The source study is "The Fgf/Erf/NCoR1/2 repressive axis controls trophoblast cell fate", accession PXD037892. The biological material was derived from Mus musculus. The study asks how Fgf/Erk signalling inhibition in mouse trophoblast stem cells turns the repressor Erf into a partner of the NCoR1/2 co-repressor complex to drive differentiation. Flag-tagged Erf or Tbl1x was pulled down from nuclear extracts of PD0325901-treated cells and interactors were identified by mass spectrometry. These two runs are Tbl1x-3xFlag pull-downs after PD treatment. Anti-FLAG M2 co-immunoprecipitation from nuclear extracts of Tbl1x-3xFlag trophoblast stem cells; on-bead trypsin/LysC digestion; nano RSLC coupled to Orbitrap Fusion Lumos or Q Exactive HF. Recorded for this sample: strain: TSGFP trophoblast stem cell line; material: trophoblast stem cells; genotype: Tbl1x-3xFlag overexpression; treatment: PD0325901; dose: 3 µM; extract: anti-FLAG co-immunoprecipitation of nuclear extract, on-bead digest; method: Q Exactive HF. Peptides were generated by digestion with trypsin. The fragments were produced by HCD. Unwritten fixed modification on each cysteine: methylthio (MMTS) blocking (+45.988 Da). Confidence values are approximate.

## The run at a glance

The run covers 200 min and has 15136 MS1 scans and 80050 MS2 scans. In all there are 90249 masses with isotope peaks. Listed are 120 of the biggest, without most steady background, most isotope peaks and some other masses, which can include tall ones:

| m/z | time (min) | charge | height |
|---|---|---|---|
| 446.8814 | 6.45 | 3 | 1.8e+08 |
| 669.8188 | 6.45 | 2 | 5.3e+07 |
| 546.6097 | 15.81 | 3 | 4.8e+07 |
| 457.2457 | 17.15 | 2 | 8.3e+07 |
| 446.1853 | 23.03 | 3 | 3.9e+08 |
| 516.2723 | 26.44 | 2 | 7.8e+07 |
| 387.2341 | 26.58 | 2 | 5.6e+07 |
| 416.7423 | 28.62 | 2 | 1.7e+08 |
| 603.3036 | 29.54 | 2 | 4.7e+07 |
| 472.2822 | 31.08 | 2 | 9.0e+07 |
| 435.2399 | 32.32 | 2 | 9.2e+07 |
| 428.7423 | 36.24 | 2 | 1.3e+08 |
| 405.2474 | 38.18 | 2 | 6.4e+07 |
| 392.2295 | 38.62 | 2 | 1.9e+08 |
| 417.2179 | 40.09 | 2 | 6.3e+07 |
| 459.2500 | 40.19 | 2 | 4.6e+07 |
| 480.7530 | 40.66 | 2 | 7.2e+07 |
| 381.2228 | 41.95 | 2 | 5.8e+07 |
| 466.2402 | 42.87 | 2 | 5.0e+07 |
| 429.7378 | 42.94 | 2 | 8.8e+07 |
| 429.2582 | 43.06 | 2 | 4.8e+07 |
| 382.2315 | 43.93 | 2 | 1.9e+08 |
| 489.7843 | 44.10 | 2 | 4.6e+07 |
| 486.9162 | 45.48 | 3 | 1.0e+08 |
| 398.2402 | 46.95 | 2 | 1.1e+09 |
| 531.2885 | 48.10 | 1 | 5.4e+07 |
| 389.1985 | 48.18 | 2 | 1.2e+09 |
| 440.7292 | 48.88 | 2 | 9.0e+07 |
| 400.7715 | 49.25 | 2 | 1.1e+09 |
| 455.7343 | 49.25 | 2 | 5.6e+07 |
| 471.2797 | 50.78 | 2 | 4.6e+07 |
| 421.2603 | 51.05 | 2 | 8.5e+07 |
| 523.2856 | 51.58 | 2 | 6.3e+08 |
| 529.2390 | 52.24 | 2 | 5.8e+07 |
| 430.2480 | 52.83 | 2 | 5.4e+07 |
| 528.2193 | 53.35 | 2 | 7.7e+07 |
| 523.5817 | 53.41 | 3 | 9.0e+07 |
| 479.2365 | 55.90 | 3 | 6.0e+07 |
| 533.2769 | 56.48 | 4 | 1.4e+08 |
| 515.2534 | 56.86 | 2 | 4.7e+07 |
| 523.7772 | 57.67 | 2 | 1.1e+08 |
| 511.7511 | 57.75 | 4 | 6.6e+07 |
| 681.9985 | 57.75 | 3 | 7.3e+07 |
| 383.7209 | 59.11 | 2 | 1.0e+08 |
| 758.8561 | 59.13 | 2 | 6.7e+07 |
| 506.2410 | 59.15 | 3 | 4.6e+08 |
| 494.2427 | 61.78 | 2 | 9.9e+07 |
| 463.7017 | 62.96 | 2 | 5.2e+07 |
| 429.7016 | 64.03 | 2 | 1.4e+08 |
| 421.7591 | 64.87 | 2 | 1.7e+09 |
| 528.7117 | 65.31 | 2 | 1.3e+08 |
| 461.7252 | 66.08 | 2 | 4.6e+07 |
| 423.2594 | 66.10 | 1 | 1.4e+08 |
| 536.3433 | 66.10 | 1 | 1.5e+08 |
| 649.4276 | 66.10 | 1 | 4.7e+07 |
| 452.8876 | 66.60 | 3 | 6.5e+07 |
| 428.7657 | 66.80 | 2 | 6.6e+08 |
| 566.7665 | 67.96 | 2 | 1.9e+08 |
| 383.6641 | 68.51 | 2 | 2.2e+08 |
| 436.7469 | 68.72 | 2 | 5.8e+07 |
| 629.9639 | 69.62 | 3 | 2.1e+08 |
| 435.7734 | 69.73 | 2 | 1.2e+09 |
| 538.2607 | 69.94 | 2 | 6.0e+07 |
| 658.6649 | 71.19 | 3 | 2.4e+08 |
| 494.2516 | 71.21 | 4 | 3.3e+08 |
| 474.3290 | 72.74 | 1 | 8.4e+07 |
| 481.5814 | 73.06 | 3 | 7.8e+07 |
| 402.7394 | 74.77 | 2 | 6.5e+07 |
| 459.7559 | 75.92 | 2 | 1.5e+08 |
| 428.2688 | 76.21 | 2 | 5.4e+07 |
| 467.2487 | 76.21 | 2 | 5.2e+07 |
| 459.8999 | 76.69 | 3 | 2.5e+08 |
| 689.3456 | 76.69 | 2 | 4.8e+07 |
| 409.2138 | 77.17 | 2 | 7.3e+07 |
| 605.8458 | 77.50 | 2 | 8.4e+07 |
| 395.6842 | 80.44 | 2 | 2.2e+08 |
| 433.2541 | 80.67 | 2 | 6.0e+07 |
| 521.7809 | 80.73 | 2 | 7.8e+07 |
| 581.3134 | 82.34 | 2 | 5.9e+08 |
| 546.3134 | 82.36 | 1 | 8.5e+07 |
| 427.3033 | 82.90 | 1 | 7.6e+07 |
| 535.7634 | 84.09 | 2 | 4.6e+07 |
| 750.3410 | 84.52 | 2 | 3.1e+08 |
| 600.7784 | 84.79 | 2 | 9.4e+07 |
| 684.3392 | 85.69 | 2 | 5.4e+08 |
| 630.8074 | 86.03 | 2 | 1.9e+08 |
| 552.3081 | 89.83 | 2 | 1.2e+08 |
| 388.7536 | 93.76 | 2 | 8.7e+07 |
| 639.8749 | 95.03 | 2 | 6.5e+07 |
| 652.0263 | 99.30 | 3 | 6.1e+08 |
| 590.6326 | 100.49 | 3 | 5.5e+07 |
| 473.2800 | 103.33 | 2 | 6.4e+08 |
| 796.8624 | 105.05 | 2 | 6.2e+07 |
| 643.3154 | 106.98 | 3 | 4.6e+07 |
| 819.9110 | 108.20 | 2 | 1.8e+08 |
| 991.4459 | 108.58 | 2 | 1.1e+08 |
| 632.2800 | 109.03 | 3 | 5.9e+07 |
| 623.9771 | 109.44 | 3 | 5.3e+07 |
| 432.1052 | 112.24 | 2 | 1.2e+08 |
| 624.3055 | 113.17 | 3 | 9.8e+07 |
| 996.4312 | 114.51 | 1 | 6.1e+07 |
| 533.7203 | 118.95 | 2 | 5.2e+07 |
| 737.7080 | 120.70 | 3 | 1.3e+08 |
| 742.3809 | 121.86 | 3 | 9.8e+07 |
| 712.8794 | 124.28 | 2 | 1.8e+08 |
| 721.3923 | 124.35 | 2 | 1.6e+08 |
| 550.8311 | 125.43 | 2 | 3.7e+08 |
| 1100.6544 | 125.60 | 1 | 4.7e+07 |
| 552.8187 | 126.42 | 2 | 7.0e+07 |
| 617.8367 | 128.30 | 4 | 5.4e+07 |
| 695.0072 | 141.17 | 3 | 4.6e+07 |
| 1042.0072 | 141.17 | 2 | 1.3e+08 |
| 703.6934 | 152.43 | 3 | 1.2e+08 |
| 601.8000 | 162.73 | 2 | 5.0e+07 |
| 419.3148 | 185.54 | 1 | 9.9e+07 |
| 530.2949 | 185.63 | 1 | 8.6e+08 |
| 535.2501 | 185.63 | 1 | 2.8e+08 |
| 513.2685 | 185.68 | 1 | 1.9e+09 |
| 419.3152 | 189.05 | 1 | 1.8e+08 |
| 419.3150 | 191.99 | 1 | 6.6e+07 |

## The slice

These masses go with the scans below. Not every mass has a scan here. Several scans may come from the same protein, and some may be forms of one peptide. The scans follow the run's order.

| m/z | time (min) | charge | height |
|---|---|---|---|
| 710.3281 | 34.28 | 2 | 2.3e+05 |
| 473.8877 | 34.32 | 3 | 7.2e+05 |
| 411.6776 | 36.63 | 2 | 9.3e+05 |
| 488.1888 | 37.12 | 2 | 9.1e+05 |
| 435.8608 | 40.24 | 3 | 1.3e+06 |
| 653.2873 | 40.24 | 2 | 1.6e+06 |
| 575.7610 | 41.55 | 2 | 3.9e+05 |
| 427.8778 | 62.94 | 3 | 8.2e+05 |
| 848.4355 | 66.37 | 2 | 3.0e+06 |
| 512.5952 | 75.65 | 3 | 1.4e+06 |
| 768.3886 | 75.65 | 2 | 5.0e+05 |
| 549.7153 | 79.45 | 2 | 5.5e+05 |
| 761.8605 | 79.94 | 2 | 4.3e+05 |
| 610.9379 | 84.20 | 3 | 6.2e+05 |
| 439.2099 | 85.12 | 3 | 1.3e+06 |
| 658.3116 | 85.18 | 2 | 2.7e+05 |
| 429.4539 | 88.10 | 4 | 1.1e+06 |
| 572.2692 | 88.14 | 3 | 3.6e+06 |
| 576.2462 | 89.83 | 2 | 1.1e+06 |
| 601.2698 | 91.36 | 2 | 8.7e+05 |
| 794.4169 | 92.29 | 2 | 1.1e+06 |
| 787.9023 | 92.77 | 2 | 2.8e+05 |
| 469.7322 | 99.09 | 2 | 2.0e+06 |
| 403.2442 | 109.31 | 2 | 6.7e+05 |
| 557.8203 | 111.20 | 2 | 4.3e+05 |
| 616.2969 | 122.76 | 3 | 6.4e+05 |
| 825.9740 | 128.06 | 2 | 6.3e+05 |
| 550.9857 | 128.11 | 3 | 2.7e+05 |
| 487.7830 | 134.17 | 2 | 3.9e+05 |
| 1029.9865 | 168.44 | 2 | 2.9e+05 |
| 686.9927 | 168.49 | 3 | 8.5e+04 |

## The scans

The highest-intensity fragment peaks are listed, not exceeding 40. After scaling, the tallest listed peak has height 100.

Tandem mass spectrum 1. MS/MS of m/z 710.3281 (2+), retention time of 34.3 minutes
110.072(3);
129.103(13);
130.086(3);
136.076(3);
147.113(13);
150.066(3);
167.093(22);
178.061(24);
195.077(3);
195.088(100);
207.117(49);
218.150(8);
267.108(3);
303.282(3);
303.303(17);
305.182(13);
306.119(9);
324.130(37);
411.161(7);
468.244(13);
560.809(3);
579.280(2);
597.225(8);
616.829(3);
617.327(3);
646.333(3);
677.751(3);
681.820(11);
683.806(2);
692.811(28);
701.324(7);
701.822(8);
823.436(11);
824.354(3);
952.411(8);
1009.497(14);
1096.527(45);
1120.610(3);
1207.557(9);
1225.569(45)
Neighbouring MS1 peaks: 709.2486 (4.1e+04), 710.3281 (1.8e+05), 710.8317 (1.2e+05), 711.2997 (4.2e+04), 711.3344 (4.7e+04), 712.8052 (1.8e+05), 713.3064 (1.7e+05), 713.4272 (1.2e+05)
Matched peaks:
- 147.11: y1+ +K
- 218.15: y2+ +A
- 305.18: y3+ +S
- 468.24: y4+ +Y
- 823.44: y7+ +LNQ
- 1009.50: y9+ +GE
- 1096.53: y10+ +S
- 1225.57: y11+ +E
- 681.82: y12++ +H
- 195.09: b2+ +GH
- 324.13: b3+ +E
- 411.16: b4+ +S
- 597.23: b6+ +GE
- 824.35: b8+ +LN
- 952.41: b9+ +Q
- 129.10: y1-H2O+
- 130.09: y1-NH3+
- 579.28: y5-NH3+
- 1207.56: y11-H2O+
- 306.12: b3-H2O+
- 167.09: a2+
- 701.32: parent-H2O++
- 701.82: parent-NH3++
- 267.11: HE internal
- 110.07: imm(H)
- 136.08: imm(Y)
Best candidate: GHESGELNQYSAK, probability 99%

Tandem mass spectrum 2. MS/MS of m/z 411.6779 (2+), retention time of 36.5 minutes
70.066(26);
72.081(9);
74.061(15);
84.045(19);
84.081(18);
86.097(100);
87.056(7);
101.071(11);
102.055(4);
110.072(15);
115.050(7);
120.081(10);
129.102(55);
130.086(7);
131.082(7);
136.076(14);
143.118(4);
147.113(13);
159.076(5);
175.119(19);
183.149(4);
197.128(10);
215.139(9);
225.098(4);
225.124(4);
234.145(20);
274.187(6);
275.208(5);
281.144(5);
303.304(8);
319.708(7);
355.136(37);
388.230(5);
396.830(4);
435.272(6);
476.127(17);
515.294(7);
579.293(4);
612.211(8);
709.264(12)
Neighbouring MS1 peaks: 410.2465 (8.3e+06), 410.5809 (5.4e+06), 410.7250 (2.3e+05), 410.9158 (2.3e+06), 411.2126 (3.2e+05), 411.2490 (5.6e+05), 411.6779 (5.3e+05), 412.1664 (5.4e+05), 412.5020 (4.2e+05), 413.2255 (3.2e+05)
Matched peaks:
- 147.11: y1+ +K
- 234.15: y2+ +S
- 612.21: y5+ +CND
- 709.26: y6+ +P
- 355.14: y6++
- 129.10: y1-H2O+
- 130.09: y1-NH3+
- 183.15: a2+
- 476.13: PCND internal
- 70.07: imm(P)
- 84.08: imm(K-NH3)
- 86.10: imm(L/I)
- 87.06: imm(N)
Best candidate: IPCNDSK, probability 95%

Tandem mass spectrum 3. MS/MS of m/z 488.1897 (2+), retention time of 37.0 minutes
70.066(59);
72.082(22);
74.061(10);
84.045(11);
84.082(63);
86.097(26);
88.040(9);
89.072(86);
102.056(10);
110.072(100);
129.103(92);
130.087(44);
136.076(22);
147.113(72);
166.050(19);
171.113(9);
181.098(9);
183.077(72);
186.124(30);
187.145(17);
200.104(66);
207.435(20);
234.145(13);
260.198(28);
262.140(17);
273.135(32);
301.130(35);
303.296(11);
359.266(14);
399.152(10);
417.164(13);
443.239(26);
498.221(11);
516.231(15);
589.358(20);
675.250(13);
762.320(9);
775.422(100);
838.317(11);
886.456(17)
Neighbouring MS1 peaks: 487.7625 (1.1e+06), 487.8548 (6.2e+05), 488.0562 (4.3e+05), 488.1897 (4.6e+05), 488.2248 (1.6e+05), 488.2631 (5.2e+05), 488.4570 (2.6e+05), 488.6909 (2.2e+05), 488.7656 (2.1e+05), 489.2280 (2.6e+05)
Matched peaks:
- 147.11: y1+ +K
- 262.14: y2+ +D
- 675.25: y5+ +CTY
- 838.32: y6+ +Y
- 301.13: b2+ +HY
- 129.10: y1-H2O+
- 130.09: y1-NH3+
- 273.14: a2+
- 74.06: imm(T)
- 84.08: imm(K-NH3)
- 88.04: imm(D)
- 110.07: imm(H)
- 136.08: imm(Y)
Best candidate: HYCTYDK, probability 99%

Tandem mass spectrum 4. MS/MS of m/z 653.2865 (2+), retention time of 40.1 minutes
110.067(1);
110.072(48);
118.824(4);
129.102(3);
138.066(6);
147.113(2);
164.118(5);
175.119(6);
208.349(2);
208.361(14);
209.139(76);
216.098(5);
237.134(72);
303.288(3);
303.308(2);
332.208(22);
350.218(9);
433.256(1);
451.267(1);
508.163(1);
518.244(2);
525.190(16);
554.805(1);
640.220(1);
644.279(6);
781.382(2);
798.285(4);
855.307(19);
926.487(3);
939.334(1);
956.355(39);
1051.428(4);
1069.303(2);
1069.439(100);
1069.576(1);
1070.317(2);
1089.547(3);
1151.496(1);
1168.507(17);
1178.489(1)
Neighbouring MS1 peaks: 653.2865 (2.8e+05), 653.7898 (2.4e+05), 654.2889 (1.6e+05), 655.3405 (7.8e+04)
Matched peaks:
- 175.12: y1+ +R
- 525.19: y4+ +NSC
- 640.22: y5+ +D
- 798.29: y7+ +SA
- 855.31: y8+ +G
- 956.36: y9+ +T
- 1069.44: y10+ +L
- 1168.51: y11+ +V
- 237.13: b2+ +HV
- 350.22: b3+ +L
- 451.27: b4+ +T
- 781.38: b8+
- 508.16: y4-NH3+
- 939.33: y9-NH3+
- 1051.43: y10-H2O+
- 332.21: b3-H2O+
- 433.26: b4-H2O+
- 209.14: a2+
- 644.28: parent-H2O++
- 216.10: GSA internal
- 110.07: imm(H)
Best candidate: HVLTGSADNSCR, probability 99%

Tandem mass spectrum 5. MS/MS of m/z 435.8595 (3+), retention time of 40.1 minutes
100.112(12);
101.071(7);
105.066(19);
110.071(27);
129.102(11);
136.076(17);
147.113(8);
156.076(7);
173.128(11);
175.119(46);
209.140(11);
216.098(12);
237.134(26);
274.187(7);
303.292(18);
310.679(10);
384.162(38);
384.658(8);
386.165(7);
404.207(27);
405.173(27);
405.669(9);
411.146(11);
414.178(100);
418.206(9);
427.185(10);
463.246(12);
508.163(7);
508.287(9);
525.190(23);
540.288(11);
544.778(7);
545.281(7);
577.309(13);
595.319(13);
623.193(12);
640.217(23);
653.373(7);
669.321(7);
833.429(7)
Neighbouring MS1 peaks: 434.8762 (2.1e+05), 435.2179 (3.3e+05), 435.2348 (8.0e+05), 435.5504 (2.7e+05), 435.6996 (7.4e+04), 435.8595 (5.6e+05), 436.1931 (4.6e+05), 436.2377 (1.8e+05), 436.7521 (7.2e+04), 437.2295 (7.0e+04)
Same neutral mass as scan 4, in a different charge state and at about the same time. Shared peaks include that scan's b2+, y1+, y4+ and y5+.
Matched peaks:
- 175.12: y1+ +R
- 411.15: y3+ +SC
- 525.19: y4+ +N
- 640.22: y5+ +D
- 237.13: b2+ +HV
- 508.29: b5+ +LTG
- 595.32: b6+ +S
- 508.16: y4-NH3+
- 623.19: y5-NH3+
- 577.31: b6-H2O+
- 209.14: a2+
- 216.10: GSA internal
- 110.07: imm(H)
Best candidate: HVLTGSADNSCR, probability 99%

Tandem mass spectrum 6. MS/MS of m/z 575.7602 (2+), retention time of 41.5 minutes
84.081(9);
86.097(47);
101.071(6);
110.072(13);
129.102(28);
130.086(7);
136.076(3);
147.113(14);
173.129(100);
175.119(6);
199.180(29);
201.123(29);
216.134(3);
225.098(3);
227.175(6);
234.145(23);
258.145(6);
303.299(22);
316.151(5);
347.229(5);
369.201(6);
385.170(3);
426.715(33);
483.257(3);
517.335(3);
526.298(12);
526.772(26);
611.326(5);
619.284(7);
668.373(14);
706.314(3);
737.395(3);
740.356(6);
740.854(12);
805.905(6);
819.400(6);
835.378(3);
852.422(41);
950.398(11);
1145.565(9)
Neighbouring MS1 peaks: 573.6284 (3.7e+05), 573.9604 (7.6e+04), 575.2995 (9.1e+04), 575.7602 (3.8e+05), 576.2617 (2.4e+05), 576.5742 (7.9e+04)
Matched peaks: none
Best candidate: unknown

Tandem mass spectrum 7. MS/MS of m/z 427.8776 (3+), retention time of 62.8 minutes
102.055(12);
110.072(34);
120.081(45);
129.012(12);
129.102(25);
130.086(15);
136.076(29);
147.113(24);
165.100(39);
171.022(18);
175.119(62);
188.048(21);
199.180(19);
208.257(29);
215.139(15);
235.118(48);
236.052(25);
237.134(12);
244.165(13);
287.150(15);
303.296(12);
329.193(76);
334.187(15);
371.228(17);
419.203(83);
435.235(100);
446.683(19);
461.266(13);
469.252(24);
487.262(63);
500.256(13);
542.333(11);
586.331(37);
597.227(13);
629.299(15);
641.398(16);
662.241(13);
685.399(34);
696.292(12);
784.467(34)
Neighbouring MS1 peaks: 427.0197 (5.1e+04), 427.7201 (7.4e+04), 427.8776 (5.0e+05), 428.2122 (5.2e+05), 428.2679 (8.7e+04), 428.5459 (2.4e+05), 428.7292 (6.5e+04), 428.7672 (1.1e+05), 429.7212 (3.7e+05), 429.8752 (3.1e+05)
Matched peaks:
- 175.12: y1+ +R
- 329.19: y3+ +PG
- 165.10: y3++
- 487.26: y5+ +GT
- 586.33: y6+ +V
- 685.40: y7+ +V
- 784.47: y8+ +V
- 461.27: y9++ +H
- 597.23: b5+
- 696.29: b6+ +V
- 469.25: y5-H2O+
- 236.05: a2+
- 235.12: PH internal
- 237.13: HV internal
- 334.19: PHV internal
- 110.07: imm(H)
Best candidate: NCPHVVVGTPGR, probability 99%

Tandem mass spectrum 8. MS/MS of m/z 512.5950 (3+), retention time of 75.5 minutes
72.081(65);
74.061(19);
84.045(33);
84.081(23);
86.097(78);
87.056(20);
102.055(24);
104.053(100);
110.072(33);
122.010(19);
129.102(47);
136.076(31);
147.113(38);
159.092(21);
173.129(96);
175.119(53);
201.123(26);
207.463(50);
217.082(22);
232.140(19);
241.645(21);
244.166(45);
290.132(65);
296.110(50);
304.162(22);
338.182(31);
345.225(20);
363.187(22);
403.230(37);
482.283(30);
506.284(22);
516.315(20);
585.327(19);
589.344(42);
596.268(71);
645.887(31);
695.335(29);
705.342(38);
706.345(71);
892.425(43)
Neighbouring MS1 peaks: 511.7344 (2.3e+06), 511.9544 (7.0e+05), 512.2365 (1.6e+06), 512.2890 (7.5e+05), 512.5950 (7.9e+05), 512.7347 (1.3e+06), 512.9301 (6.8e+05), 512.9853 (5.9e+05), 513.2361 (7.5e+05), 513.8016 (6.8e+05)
Matched peaks:
- 175.12: y1+ +R
- 338.18: y2+ +Y
- 596.27: y4+ +EE
- 695.34: y5+ +V
- 585.33: b5+
- 72.08: imm(V)
- 84.05: imm(E-H2O)
- 84.08: imm(K-NH3)
- 87.06: imm(N)
- 102.06: imm(E)
- 136.08: imm(Y)
Best candidate: KVEEVANAVEEYR, probability 90%

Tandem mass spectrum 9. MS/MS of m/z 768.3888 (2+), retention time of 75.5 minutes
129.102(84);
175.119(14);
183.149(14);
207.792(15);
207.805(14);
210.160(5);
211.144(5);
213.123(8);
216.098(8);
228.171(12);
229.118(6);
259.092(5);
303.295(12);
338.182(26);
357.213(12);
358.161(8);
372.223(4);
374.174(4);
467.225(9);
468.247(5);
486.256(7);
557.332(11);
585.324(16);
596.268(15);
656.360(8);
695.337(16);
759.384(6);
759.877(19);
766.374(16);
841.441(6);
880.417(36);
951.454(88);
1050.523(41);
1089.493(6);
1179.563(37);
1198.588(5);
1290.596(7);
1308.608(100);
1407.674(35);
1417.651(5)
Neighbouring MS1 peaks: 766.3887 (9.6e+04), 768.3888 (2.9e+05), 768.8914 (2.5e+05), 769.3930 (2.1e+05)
Same neutral mass as scan 8, at another charge and at about the same time. The peaks in common include that scan's b5+, y1+, y2+, y4+ and y5+.
Matched peaks:
- 175.12: y1+ +R
- 338.18: y2+ +Y
- 467.23: y3+ +E
- 596.27: y4+ +E
- 695.34: y5+ +V
- 766.37: y6+ +A
- 880.42: y7+ +N
- 951.45: y8+ +A
- 1050.52: y9+ +V
- 1179.56: y10+ +E
- 1308.61: y11+ +E
- 1407.67: y12+ +V
- 228.17: b2+ +KV
- 357.21: b3+ +E
- 486.26: b4+ +E
- 585.32: b5+ +V
- 656.36: b6+ +A
- 841.44: b8+ +NA
- 1198.59: b11+ +VEE
- 1290.60: y11-H2O+
- 210.16: b2-H2O+
- 211.14: b2-NH3+
- 468.25: b4-H2O+
- 557.33: a5+
- 759.38: parent-H2O++
- 759.88: parent-NH3++
- 229.12: VE internal
- 259.09: EE internal
- 358.16: VEE internal
Best candidate: KVEEVANAVEEYR, probability 99%

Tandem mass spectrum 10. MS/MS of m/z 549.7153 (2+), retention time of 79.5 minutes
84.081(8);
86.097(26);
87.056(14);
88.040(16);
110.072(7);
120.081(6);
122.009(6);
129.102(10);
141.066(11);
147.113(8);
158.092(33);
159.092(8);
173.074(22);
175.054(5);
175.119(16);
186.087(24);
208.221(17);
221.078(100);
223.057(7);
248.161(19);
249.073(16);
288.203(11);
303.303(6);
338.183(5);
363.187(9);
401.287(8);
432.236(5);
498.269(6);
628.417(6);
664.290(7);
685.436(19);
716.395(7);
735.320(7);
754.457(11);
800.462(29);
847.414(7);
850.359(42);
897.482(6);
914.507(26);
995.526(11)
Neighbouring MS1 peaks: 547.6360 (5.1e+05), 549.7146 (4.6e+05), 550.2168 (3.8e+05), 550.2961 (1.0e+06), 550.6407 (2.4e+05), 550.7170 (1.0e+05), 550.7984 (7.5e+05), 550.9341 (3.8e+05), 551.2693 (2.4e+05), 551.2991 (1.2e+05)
Matched peaks:
- 147.11: y1+ +K
- 248.16: y2+ +T
- 363.19: y3+ +D
- 664.29: y5+ +DW
- 850.36: y7+ +DA
- 249.07: b2+ +CV
- 129.10: y1-H2O+
- 122.01: a1+
- 221.08: a2+
- 84.08: imm(K-NH3)
- 88.04: imm(D)
- 159.09: imm(W)
Best candidate: CVDADWDTK, probability 99%

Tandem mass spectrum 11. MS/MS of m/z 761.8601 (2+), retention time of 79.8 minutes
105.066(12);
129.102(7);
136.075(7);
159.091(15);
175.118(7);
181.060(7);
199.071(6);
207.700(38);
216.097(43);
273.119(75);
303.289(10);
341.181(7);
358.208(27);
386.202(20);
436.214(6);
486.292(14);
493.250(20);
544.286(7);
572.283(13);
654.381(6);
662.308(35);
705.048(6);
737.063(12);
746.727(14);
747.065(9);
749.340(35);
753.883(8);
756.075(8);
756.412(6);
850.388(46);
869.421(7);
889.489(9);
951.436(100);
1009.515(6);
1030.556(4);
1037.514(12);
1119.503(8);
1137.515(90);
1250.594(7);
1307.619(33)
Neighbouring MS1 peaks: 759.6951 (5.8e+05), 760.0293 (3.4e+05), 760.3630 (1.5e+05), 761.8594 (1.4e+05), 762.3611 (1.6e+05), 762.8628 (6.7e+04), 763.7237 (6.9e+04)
Matched peaks:
- 175.12: y1+ +R
- 436.21: y4+ +SSS
- 662.31: y6+ +PE
- 749.34: y7+ +S
- 850.39: y8+ +T
- 951.44: y9+ +T
- 1137.52: y10+ +W
- 1250.59: y11+ +L
- 1307.62: y12+ +G
- 216.10: b2+ +SQ
- 273.12: b3+ +G
- 386.20: b4+ +L
- 572.28: b5+ +W
- 1119.50: y10-H2O+
- 199.07: b2-NH3+
- 358.21: a4+
- 544.29: a5+
- 159.09: imm(W)
Best candidate: SQGLWTTSPESSSR, probability 99%

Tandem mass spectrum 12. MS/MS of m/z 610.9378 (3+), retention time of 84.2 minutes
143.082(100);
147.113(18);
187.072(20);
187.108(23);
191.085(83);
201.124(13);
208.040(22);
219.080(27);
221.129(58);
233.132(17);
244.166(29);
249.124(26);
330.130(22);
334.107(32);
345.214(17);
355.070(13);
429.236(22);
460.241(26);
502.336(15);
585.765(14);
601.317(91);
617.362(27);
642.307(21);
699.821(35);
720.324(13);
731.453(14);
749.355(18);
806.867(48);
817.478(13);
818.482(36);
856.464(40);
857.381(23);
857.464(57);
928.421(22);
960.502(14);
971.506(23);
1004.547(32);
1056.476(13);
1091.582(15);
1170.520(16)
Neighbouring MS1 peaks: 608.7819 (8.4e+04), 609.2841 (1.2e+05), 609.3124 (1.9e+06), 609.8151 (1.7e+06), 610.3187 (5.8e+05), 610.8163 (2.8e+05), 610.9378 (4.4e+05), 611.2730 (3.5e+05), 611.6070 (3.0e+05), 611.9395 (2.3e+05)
Matched peaks:
- 147.11: y1+ +K
- 244.17: y2+ +P
- 345.21: y3+ +T
- 460.24: y4+ +D
- 720.32: y6+ +ME
- 857.38: y7+ +H
- 928.42: y8+ +A
- 1056.48: y9+ +Q
- 1170.52: y10+ +N
- 585.77: y10++
- 642.31: y11++ +L
- 699.82: y12++ +D
- 749.36: y13++ +V
- 806.87: y14++ +D
- 219.08: b2+ +SM
- 334.11: b3+ +D
- 191.09: a2+
- 330.13: DVD internal
Best candidate: SMDVDLNQAHMEDTPK, probability 99%

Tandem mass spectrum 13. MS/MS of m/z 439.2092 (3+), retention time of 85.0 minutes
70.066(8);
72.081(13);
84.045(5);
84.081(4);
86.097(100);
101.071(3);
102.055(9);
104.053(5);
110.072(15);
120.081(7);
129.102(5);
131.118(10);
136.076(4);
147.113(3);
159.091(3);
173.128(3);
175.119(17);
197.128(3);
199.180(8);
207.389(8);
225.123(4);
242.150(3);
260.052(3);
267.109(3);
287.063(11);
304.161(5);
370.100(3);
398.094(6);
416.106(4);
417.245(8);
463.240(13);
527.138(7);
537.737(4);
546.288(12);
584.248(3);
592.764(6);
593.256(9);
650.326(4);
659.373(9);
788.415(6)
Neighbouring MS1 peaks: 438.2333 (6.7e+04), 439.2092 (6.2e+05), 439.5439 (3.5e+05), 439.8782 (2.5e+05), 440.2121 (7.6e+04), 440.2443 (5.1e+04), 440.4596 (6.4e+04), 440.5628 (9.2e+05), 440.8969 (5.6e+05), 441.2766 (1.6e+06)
Matched peaks:
- 175.12: y1+ +R
- 304.16: y2+ +E
- 417.25: y3+ +L
- 546.29: y4+ +E
- 659.37: y5+ +I
- 788.42: y6+ +E
- 463.24: y7++ +H
- 537.74: y8++ +C
- 242.15: b2+ +LQ
- 592.76: y9-H2O++
- 593.26: y9-NH3++
- 225.12: b2-NH3+
- 267.11: HE internal
- 287.06: CH internal
- 398.09: CHE-H2O internal
- 416.11: CHE internal
- 84.05: imm(E-H2O)
- 86.10: imm(L/I)
- 101.07: imm(Q)
- 102.06: imm(E)
- 110.07: imm(H)
Best candidate: LQCHEIELER, probability 99%

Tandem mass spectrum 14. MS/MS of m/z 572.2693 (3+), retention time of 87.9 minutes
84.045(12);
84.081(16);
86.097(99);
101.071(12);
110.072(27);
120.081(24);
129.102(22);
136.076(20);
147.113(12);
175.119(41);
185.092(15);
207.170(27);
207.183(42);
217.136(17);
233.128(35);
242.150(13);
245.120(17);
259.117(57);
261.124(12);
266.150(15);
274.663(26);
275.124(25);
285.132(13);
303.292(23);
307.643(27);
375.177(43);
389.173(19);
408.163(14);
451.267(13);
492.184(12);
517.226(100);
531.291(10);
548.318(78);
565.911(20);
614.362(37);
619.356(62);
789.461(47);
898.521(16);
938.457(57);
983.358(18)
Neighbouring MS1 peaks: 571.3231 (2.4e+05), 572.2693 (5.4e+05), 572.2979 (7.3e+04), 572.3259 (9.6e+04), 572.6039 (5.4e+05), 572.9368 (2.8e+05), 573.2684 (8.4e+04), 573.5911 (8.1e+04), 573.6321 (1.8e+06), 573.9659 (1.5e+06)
Matched peaks:
- 175.12: y1+ +R
- 451.27: y3+ +YI
- 548.32: y4+ +P
- 274.66: y4++
- 619.36: y5+ +A
- 789.46: y7+ +GI
- 938.46: y8+ +C
- 275.12: b2+ +HH
- 517.23: b4+ +NQ
- 259.12: b4++
- 307.64: b5++ +P
- 983.36: b8+ +YCG
- 492.18: b8++
- 531.29: y4-NH3+
- 266.15: y4-NH3++
- 233.13: PY-CO internal
- 242.15: GIA internal
- 261.12: PY internal
- 84.05: imm(Q-NH3)
- 86.10: imm(L/I)
- 101.07: imm(Q)
- 110.07: imm(H)
- 136.08: imm(Y)
Best candidate: HHNQPYCGIAPYIR, probability 99%

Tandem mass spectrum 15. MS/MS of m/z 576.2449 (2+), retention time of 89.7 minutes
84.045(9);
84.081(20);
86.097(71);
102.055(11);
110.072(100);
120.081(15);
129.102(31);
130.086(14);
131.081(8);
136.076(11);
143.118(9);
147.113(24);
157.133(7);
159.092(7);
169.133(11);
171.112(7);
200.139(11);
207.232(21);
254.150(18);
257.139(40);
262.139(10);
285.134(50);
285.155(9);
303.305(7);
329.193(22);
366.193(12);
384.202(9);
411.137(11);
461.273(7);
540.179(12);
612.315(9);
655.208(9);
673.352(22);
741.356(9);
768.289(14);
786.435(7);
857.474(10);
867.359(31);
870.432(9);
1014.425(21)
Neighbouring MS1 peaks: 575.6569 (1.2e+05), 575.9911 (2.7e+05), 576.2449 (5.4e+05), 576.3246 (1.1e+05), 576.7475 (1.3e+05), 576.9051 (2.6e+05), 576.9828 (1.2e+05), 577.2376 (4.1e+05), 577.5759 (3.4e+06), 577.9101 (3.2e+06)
Matched peaks:
- 147.11: y1+ +K
- 262.14: y2+ +D
- 411.14: y3+ +C
- 540.18: y4+ +E
- 655.21: y5+ +D
- 768.29: y6+ +L
- 867.36: y7+ +V
- 1014.43: y8+ +F
- 285.13: b2+ +HF
- 384.20: b3+ +V
- 612.32: b5+ +LD
- 741.36: b6+ +E
- 129.10: y1-H2O+
- 130.09: y1-NH3+
- 366.19: b3-H2O+
- 257.14: a2+
- 84.05: imm(E-H2O)
- 84.08: imm(K-NH3)
- 86.10: imm(L/I)
- 102.06: imm(E)
- 110.07: imm(H)
- 120.08: imm(F)
Best candidate: HFVLDECDK, probability 99%
Probable second peptide in the scan: GTLAAVNIQALPDKGEK (3+), giving y4+ 461.27, y6+ 673.35, y7+ 786.44, y8+ 857.47

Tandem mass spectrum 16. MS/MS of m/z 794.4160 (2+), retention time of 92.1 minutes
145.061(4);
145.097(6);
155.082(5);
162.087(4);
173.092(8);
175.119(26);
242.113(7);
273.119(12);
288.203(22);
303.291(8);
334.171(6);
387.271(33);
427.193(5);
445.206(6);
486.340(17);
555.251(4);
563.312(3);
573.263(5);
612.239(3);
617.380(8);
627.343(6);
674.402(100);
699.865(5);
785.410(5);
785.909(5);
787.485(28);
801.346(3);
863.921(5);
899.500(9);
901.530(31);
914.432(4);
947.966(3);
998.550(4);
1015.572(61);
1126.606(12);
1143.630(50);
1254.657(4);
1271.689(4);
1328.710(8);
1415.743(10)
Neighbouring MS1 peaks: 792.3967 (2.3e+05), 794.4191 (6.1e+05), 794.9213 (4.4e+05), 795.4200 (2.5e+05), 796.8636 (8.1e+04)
Matched peaks:
- 175.12: y1+ +R
- 288.20: y2+ +I
- 387.27: y3+ +V
- 486.34: y4+ +V
- 617.38: y5+ +M
- 674.40: y6+ +G
- 787.49: y7+ +I
- 901.53: y8+ +N
- 1015.57: y9+ +N
- 1143.63: y10+ +Q
- 1271.69: y11+ +Q
- 1328.71: y12+ +G
- 1415.74: y13+ +S
- 173.09: b2+ +AT
- 445.21: b5+ +SGQ
- 573.26: b6+ +Q
- 801.35: b8+ +NN
- 914.43: b9+ +I
- 998.55: y9-NH3+
- 1126.61: y10-NH3+
- 1254.66: y11-NH3+
- 699.87: y13-NH3++
- 155.08: b2-H2O+
- 242.11: b3-H2O+
- 427.19: b5-H2O+
- 555.25: b6-H2O+
- 145.10: a2+
- 785.41: parent-H2O++
- 785.91: parent-NH3++
- 145.06: SG internal
- 273.12: SGQ internal
Best candidate: ATSGQQNNIGMVVIR, probability 99%

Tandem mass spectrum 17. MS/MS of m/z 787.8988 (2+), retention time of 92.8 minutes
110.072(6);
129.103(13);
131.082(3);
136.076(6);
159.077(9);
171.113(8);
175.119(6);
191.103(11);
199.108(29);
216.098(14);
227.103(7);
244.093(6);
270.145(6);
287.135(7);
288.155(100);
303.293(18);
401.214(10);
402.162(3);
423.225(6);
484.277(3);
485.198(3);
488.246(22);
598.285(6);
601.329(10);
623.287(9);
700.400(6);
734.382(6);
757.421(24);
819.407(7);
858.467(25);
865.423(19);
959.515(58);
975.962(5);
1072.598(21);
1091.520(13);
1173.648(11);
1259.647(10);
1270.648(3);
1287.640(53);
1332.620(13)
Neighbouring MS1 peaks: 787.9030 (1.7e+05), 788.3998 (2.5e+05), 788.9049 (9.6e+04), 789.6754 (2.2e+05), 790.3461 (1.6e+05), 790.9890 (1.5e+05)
Matched peaks:
- 175.12: y1+ +R
- 401.21: y3+ +PE
- 488.25: y4+ +S
- 601.33: y5+ +I
- 700.40: y6+ +V
- 757.42: y7+ +G
- 858.47: y8+ +T
- 959.52: y9+ +T
- 1072.60: y10+ +L
- 1173.65: y11+ +T
- 159.08: b2+ +SA
- 216.10: b3+ +G
- 287.14: b4+ +A
- 402.16: b5+ +D
- 485.20: b6-H2O+
- 598.29: b7-H2O+
- 131.08: a2+
- 199.11: PE-CO internal
- 227.10: PE internal
- 244.09: GAD internal
Best candidate: SAGADTLTTGVISPER, probability 90%

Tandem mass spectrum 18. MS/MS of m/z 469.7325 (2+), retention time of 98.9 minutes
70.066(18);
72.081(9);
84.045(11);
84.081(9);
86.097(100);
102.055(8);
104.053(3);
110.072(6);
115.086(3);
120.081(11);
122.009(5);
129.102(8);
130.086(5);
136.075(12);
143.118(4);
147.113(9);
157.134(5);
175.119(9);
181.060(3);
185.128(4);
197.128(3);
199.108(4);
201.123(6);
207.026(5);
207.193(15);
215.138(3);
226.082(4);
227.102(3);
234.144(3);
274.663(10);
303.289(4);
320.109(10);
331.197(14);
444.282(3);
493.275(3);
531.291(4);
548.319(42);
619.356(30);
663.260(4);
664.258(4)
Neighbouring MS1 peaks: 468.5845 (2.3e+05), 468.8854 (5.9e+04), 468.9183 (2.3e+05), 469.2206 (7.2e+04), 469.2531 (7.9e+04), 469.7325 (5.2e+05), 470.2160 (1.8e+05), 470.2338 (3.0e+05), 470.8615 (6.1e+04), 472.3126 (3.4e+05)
Compared with scan 14, this peptide measures about 776.34 Da lighter. Shared peaks include scan 14's y1+, y4+, y4++ and y5+. Shifted by that mass: that scan's b8+ to 207.03 (b2+ here).
Matched peaks:
- 175.12: y1+ +R
- 548.32: y4+ +PYI
- 274.66: y4++
- 619.36: y5+ +A
- 207.03: b2+ +CG
- 320.11: b3+ +I
- 531.29: y4-NH3+
- 122.01: a1+
- 157.13: IA-CO internal
- 185.13: IA internal
- 70.07: imm(P)
- 86.10: imm(L/I)
- 136.08: imm(Y)
Best candidate: CGIAPYIR, probability 90%

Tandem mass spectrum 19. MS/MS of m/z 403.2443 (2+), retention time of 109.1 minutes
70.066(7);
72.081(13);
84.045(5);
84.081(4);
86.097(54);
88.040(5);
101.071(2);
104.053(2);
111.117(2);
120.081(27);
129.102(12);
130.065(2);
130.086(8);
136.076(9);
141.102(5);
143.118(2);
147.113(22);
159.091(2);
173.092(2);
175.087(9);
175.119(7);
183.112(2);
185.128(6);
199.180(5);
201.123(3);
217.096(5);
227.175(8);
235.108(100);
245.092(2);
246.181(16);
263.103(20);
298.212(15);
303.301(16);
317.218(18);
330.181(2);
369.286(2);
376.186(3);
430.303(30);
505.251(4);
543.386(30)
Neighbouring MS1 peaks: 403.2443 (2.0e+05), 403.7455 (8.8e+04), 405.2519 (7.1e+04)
Matched peaks:
- 147.11: y1+ +K
- 246.18: y2+ +V
- 317.22: y3+ +A
- 430.30: y4+ +I
- 543.39: y5+ +I
- 263.10: b2+ +DF
- 376.19: b3+ +I
- 129.10: y1-H2O+
- 130.09: y1-NH3+
- 245.09: b2-H2O+
- 88.04: a1+
- 235.11: a2+
- 185.13: IA internal
- 199.18: II-CO internal
- 227.18: II internal
- 298.21: IIA internal
- 72.08: imm(V)
- 84.08: imm(K-NH3)
- 86.10: imm(L/I)
- 120.08: imm(F)
Best candidate: DFIIAVK, probability 98%

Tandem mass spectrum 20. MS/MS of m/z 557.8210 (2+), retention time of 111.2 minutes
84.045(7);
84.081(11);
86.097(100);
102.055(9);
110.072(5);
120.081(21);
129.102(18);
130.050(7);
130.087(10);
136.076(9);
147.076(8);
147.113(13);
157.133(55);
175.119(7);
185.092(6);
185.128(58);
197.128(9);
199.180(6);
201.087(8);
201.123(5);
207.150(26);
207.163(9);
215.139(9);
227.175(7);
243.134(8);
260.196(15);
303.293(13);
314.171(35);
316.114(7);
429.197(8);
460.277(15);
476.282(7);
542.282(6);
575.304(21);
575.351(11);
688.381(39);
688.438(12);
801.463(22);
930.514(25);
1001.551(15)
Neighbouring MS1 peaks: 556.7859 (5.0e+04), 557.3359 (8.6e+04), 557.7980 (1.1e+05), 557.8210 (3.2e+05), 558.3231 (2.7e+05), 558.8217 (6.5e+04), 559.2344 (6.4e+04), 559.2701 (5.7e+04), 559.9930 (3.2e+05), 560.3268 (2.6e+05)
Matched peaks:
- 147.11: y1+ +K
- 260.20: y2+ +L
- 460.28: y4+ +AE
- 575.30: y5+ +D
- 688.38: y6+ +I
- 930.51: y8+ +EI
- 1001.55: y9+ +A
- 185.13: b2+ +LA
- 314.17: b3+ +E
- 129.10: y1-H2O+
- 130.09: y1-NH3+
- 157.13: a2+
- 199.18: II-CO internal
- 201.09: AE internal
- 215.14: EI-CO internal
- 227.18: II internal
- 243.13: EI internal
- 316.11: DAE internal
- 429.20: IDAE internal
- 84.05: imm(E-H2O)
- 84.08: imm(K-NH3)
- 86.10: imm(L/I)
- 102.06: imm(E)
Best candidate: LAEIIDAELK, probability 99%

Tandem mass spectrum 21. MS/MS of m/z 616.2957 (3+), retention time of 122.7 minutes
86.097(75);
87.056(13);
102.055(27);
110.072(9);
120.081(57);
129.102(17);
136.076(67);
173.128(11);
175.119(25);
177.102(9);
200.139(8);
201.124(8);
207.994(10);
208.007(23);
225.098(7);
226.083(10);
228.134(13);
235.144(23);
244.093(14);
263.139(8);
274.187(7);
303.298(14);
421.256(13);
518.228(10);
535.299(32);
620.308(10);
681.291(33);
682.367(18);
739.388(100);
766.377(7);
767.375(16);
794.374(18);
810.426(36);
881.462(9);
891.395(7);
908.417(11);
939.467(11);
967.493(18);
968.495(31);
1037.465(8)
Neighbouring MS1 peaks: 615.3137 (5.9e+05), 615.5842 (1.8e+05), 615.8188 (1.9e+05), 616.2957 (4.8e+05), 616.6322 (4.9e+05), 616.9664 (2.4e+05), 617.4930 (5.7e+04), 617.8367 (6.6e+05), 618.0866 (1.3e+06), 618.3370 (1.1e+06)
Matched peaks:
- 175.12: y1+ +R
- 274.19: y2+ +V
- 421.26: y3+ +F
- 535.30: y4+ +N
- 682.37: y5+ +F
- 739.39: y6+ +G
- 810.43: y7+ +A
- 939.47: y8+ +E
- 518.23: b4+
- 681.29: b5+ +Y
- 794.37: b6+ +L
- 908.42: b7+ +N
- 1037.47: b8+ +E
- 891.40: b7-NH3+
- 766.38: a6+
- 200.14: LN-CO internal
- 226.08: NE-H2O internal
- 228.13: LN internal
- 244.09: NE internal
- 86.10: imm(L/I)
- 87.06: imm(N)
- 102.06: imm(E)
- 120.08: imm(F)
- 136.08: imm(Y)
Best candidate: KEEMYLNEAGFNFVR, probability 99%

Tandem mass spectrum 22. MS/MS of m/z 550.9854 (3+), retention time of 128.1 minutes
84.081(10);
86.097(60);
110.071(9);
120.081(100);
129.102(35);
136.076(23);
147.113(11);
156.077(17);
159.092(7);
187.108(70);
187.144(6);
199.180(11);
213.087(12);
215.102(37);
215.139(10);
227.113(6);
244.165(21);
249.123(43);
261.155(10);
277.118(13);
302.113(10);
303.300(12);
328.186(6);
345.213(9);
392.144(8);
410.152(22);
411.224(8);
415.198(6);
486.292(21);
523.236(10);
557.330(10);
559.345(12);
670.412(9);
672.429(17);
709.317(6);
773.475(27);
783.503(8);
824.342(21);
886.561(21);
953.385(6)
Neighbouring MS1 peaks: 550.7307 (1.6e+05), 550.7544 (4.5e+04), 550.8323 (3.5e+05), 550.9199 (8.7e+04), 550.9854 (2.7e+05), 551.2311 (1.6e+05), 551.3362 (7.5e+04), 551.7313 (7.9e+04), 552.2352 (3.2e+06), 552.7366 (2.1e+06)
Matched peaks:
- 147.11: y1+ +K
- 486.29: y4+ +PLE
- 557.33: y5+ +A
- 670.41: y6+ +I
- 783.50: y7+ +L
- 129.10: y1-H2O+
- 199.18: a2+
- 84.08: imm(K-NH3)
- 86.10: imm(L/I)
Best candidate: LIQNANDVLIAPLEK, probability 90%
Probable second peptide in the scan: FEDWLCNK (2+), giving y2+ 261.16, b2+ 277.12, b3+ 392.14, y3+ 410.15, y4+ 523.24, y5+ 709.32, y6+ 824.34, y7+ 953.39

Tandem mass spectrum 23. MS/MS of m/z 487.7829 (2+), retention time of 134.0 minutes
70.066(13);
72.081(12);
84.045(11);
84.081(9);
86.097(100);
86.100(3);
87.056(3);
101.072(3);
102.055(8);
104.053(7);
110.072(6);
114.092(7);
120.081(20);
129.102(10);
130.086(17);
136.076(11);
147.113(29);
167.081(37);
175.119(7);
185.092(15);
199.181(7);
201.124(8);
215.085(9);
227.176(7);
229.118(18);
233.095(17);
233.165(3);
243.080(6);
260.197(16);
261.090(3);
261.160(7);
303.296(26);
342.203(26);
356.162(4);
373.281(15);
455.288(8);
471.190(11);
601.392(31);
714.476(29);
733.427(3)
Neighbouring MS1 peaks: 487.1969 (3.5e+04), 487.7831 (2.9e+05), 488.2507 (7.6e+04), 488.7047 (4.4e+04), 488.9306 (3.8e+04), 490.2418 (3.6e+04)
Matched peaks:
- 147.11: y1+ +K
- 260.20: y2+ +I
- 373.28: y3+ +L
- 601.39: y5+ +DI
- 714.48: y6+ +L
- 261.09: b2+ +EM
- 129.10: y1-H2O+
- 130.09: y1-NH3+
- 243.08: b2-H2O+
- 356.16: b3-H2O+
- 471.19: b4-H2O+
- 102.06: a1+
- 233.10: a2+
- 199.18: IL-CO internal
- 201.12: LD-CO internal
- 227.18: IL internal
- 229.12: LD internal
- 342.20: LDI internal
- 455.29: LDIL internal
- 84.05: imm(E-H2O)
- 84.08: imm(K-NH3)
- 86.10: imm(L/I)
- 104.05: imm(M)
Best candidate: EMLDILIK, probability 99%

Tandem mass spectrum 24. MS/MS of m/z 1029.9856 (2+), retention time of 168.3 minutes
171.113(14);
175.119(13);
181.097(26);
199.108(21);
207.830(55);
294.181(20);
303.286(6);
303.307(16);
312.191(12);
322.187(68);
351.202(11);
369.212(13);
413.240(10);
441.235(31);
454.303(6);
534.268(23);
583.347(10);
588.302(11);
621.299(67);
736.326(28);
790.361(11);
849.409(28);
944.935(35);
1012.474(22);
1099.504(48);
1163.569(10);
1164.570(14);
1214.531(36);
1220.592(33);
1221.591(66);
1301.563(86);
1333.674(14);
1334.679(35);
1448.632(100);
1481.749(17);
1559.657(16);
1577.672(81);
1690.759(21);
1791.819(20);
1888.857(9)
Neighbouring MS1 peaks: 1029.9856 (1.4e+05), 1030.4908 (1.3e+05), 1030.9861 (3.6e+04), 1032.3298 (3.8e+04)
Matched peaks:
- 175.12: y1+ +R
- 322.19: y2+ +F
- 534.27: y4+ +PD
- 621.30: y5+ +S
- 736.33: y6+ +D
- 849.41: y7+ +L
- 1012.47: y8+ +Y
- 1099.50: y9+ +S
- 1214.53: y10+ +D
- 1301.56: y11+ +S
- 1448.63: y12+ +F
- 1577.67: y13+ +E
- 1690.76: y14+ +L
- 1791.82: y15+ +T
- 1888.86: y16+ +P
- 944.94: y16++
- 171.11: b2+ +GL
- 369.21: b4+ +PT
- 1559.66: y13-H2O+
- 351.20: b4-H2O+
- 181.10: PT-H2O internal
- 199.11: PT internal
- 294.18: LPT-H2O internal
- 312.19: LPT internal
- 441.24: PTLE internal
- 588.30: PTLEF internal
Best candidate: GLPTLEFSDSYLDSPDFR, probability 99%

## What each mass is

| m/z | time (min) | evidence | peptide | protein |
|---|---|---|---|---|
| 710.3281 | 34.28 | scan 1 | GHESGELNQYSAK | Eif3i |
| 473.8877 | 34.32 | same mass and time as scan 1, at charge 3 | GHESGELNQYSAK | Eif3i |
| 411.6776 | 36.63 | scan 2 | IPCNDSK | Eif3i |
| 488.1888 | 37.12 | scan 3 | HYCTYDK | Arhgap42 |
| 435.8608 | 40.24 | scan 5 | HVLTGSADNSCR | Eif3i |
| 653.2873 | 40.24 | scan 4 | HVLTGSADNSCR | Eif3i |
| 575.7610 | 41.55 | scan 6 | no label | - |
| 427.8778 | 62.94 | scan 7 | NCPHVVVGTPGR | Ddx39a |
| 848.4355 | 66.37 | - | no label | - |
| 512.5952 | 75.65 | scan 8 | KVEEVANAVEEYR | Nup62cl |
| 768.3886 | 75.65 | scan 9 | KVEEVANAVEEYR | Nup62cl |
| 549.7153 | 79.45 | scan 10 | CVDADWDTK | Eif3i |
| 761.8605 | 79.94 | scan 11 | SQGLWTTSPESSSR | Arhgap42 |
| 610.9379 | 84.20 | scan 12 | SMDVDLNQAHMEDTPK | Melk |
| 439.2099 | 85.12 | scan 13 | LQCHEIELER | Arhgap42 |
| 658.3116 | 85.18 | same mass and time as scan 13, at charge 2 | LQCHEIELER | Arhgap42 |
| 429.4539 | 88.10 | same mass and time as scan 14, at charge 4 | HHNQPYCGIAPYIR | Snrnp70 |
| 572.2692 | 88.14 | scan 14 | HHNQPYCGIAPYIR | Snrnp70 |
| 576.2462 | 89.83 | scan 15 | HFVLDECDK | Ddx39a |
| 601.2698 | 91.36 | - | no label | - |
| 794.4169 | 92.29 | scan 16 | ATSGQQNNIGMVVIR | Snrpg |
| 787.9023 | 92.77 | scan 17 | SAGADTLTTGVISPER | Melk |
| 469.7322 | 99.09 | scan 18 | CGIAPYIR | Snrnp70 |
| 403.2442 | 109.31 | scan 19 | DFIIAVK | Arhgap42 |
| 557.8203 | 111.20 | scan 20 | LAEIIDAELK | Nup62cl |
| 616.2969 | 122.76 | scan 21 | KEEMYLNEAGFNFVR | Arhgap42 |
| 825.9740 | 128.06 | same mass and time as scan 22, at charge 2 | LIQNANDVLIAPLEK | Arhgap42 |
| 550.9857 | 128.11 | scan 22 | LIQNANDVLIAPLEK | Arhgap42 |
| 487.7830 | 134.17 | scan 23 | EMLDILIK | Arhgap42 |
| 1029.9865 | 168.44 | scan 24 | GLPTLEFSDSYLDSPDFR | Arhgap42 |
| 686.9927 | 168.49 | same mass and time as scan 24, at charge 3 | GLPTLEFSDSYLDSPDFR | Arhgap42 |

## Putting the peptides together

- Scans 1, 2, 4, 5 and 10: 4 peptides of Eukaryotic translation initiation factor 3 subunit I (Eif3i, Q9QZD9). These scans cover residues 57-77, 142-148 and 164-176 of its 325 residues.
- Scans 3, 11, 13, 19, 21, 22, 23 and 24: 8 peptides of Rho GTPase-activating protein 42 (Arhgap42, B2RQE8). These scans cover residues 2-19, 22-31, 104-118, 253-259, 351-365, 442-448, 472-479 and 642-655 of its 841 residues.
- Scans 7 and 15: 2 peptides of ATP-dependent RNA helicase DDX39A (Ddx39a, Q8VDW0). These scans cover residues 163-174 and 191-199 of its 427 residues.
- Scans 8, 9 and 20: 2 peptides of Nup62cl protein (Nup62cl, Q497V0). These scans cover residues 249-258 and 311-323 of its 335 residues.
- Scans 12 and 17: 2 peptides of Maternal embryonic leucine zipper kinase (Melk, Q61846). These scans cover residues 478-493 and 497-512 of its 643 residues.
- Scans 14 and 18: 2 peptides of U1 small nuclear ribonucleoprotein 70 kDa (Snrnp70, Q62376). These scans cover residues 33-46 of its 448 residues.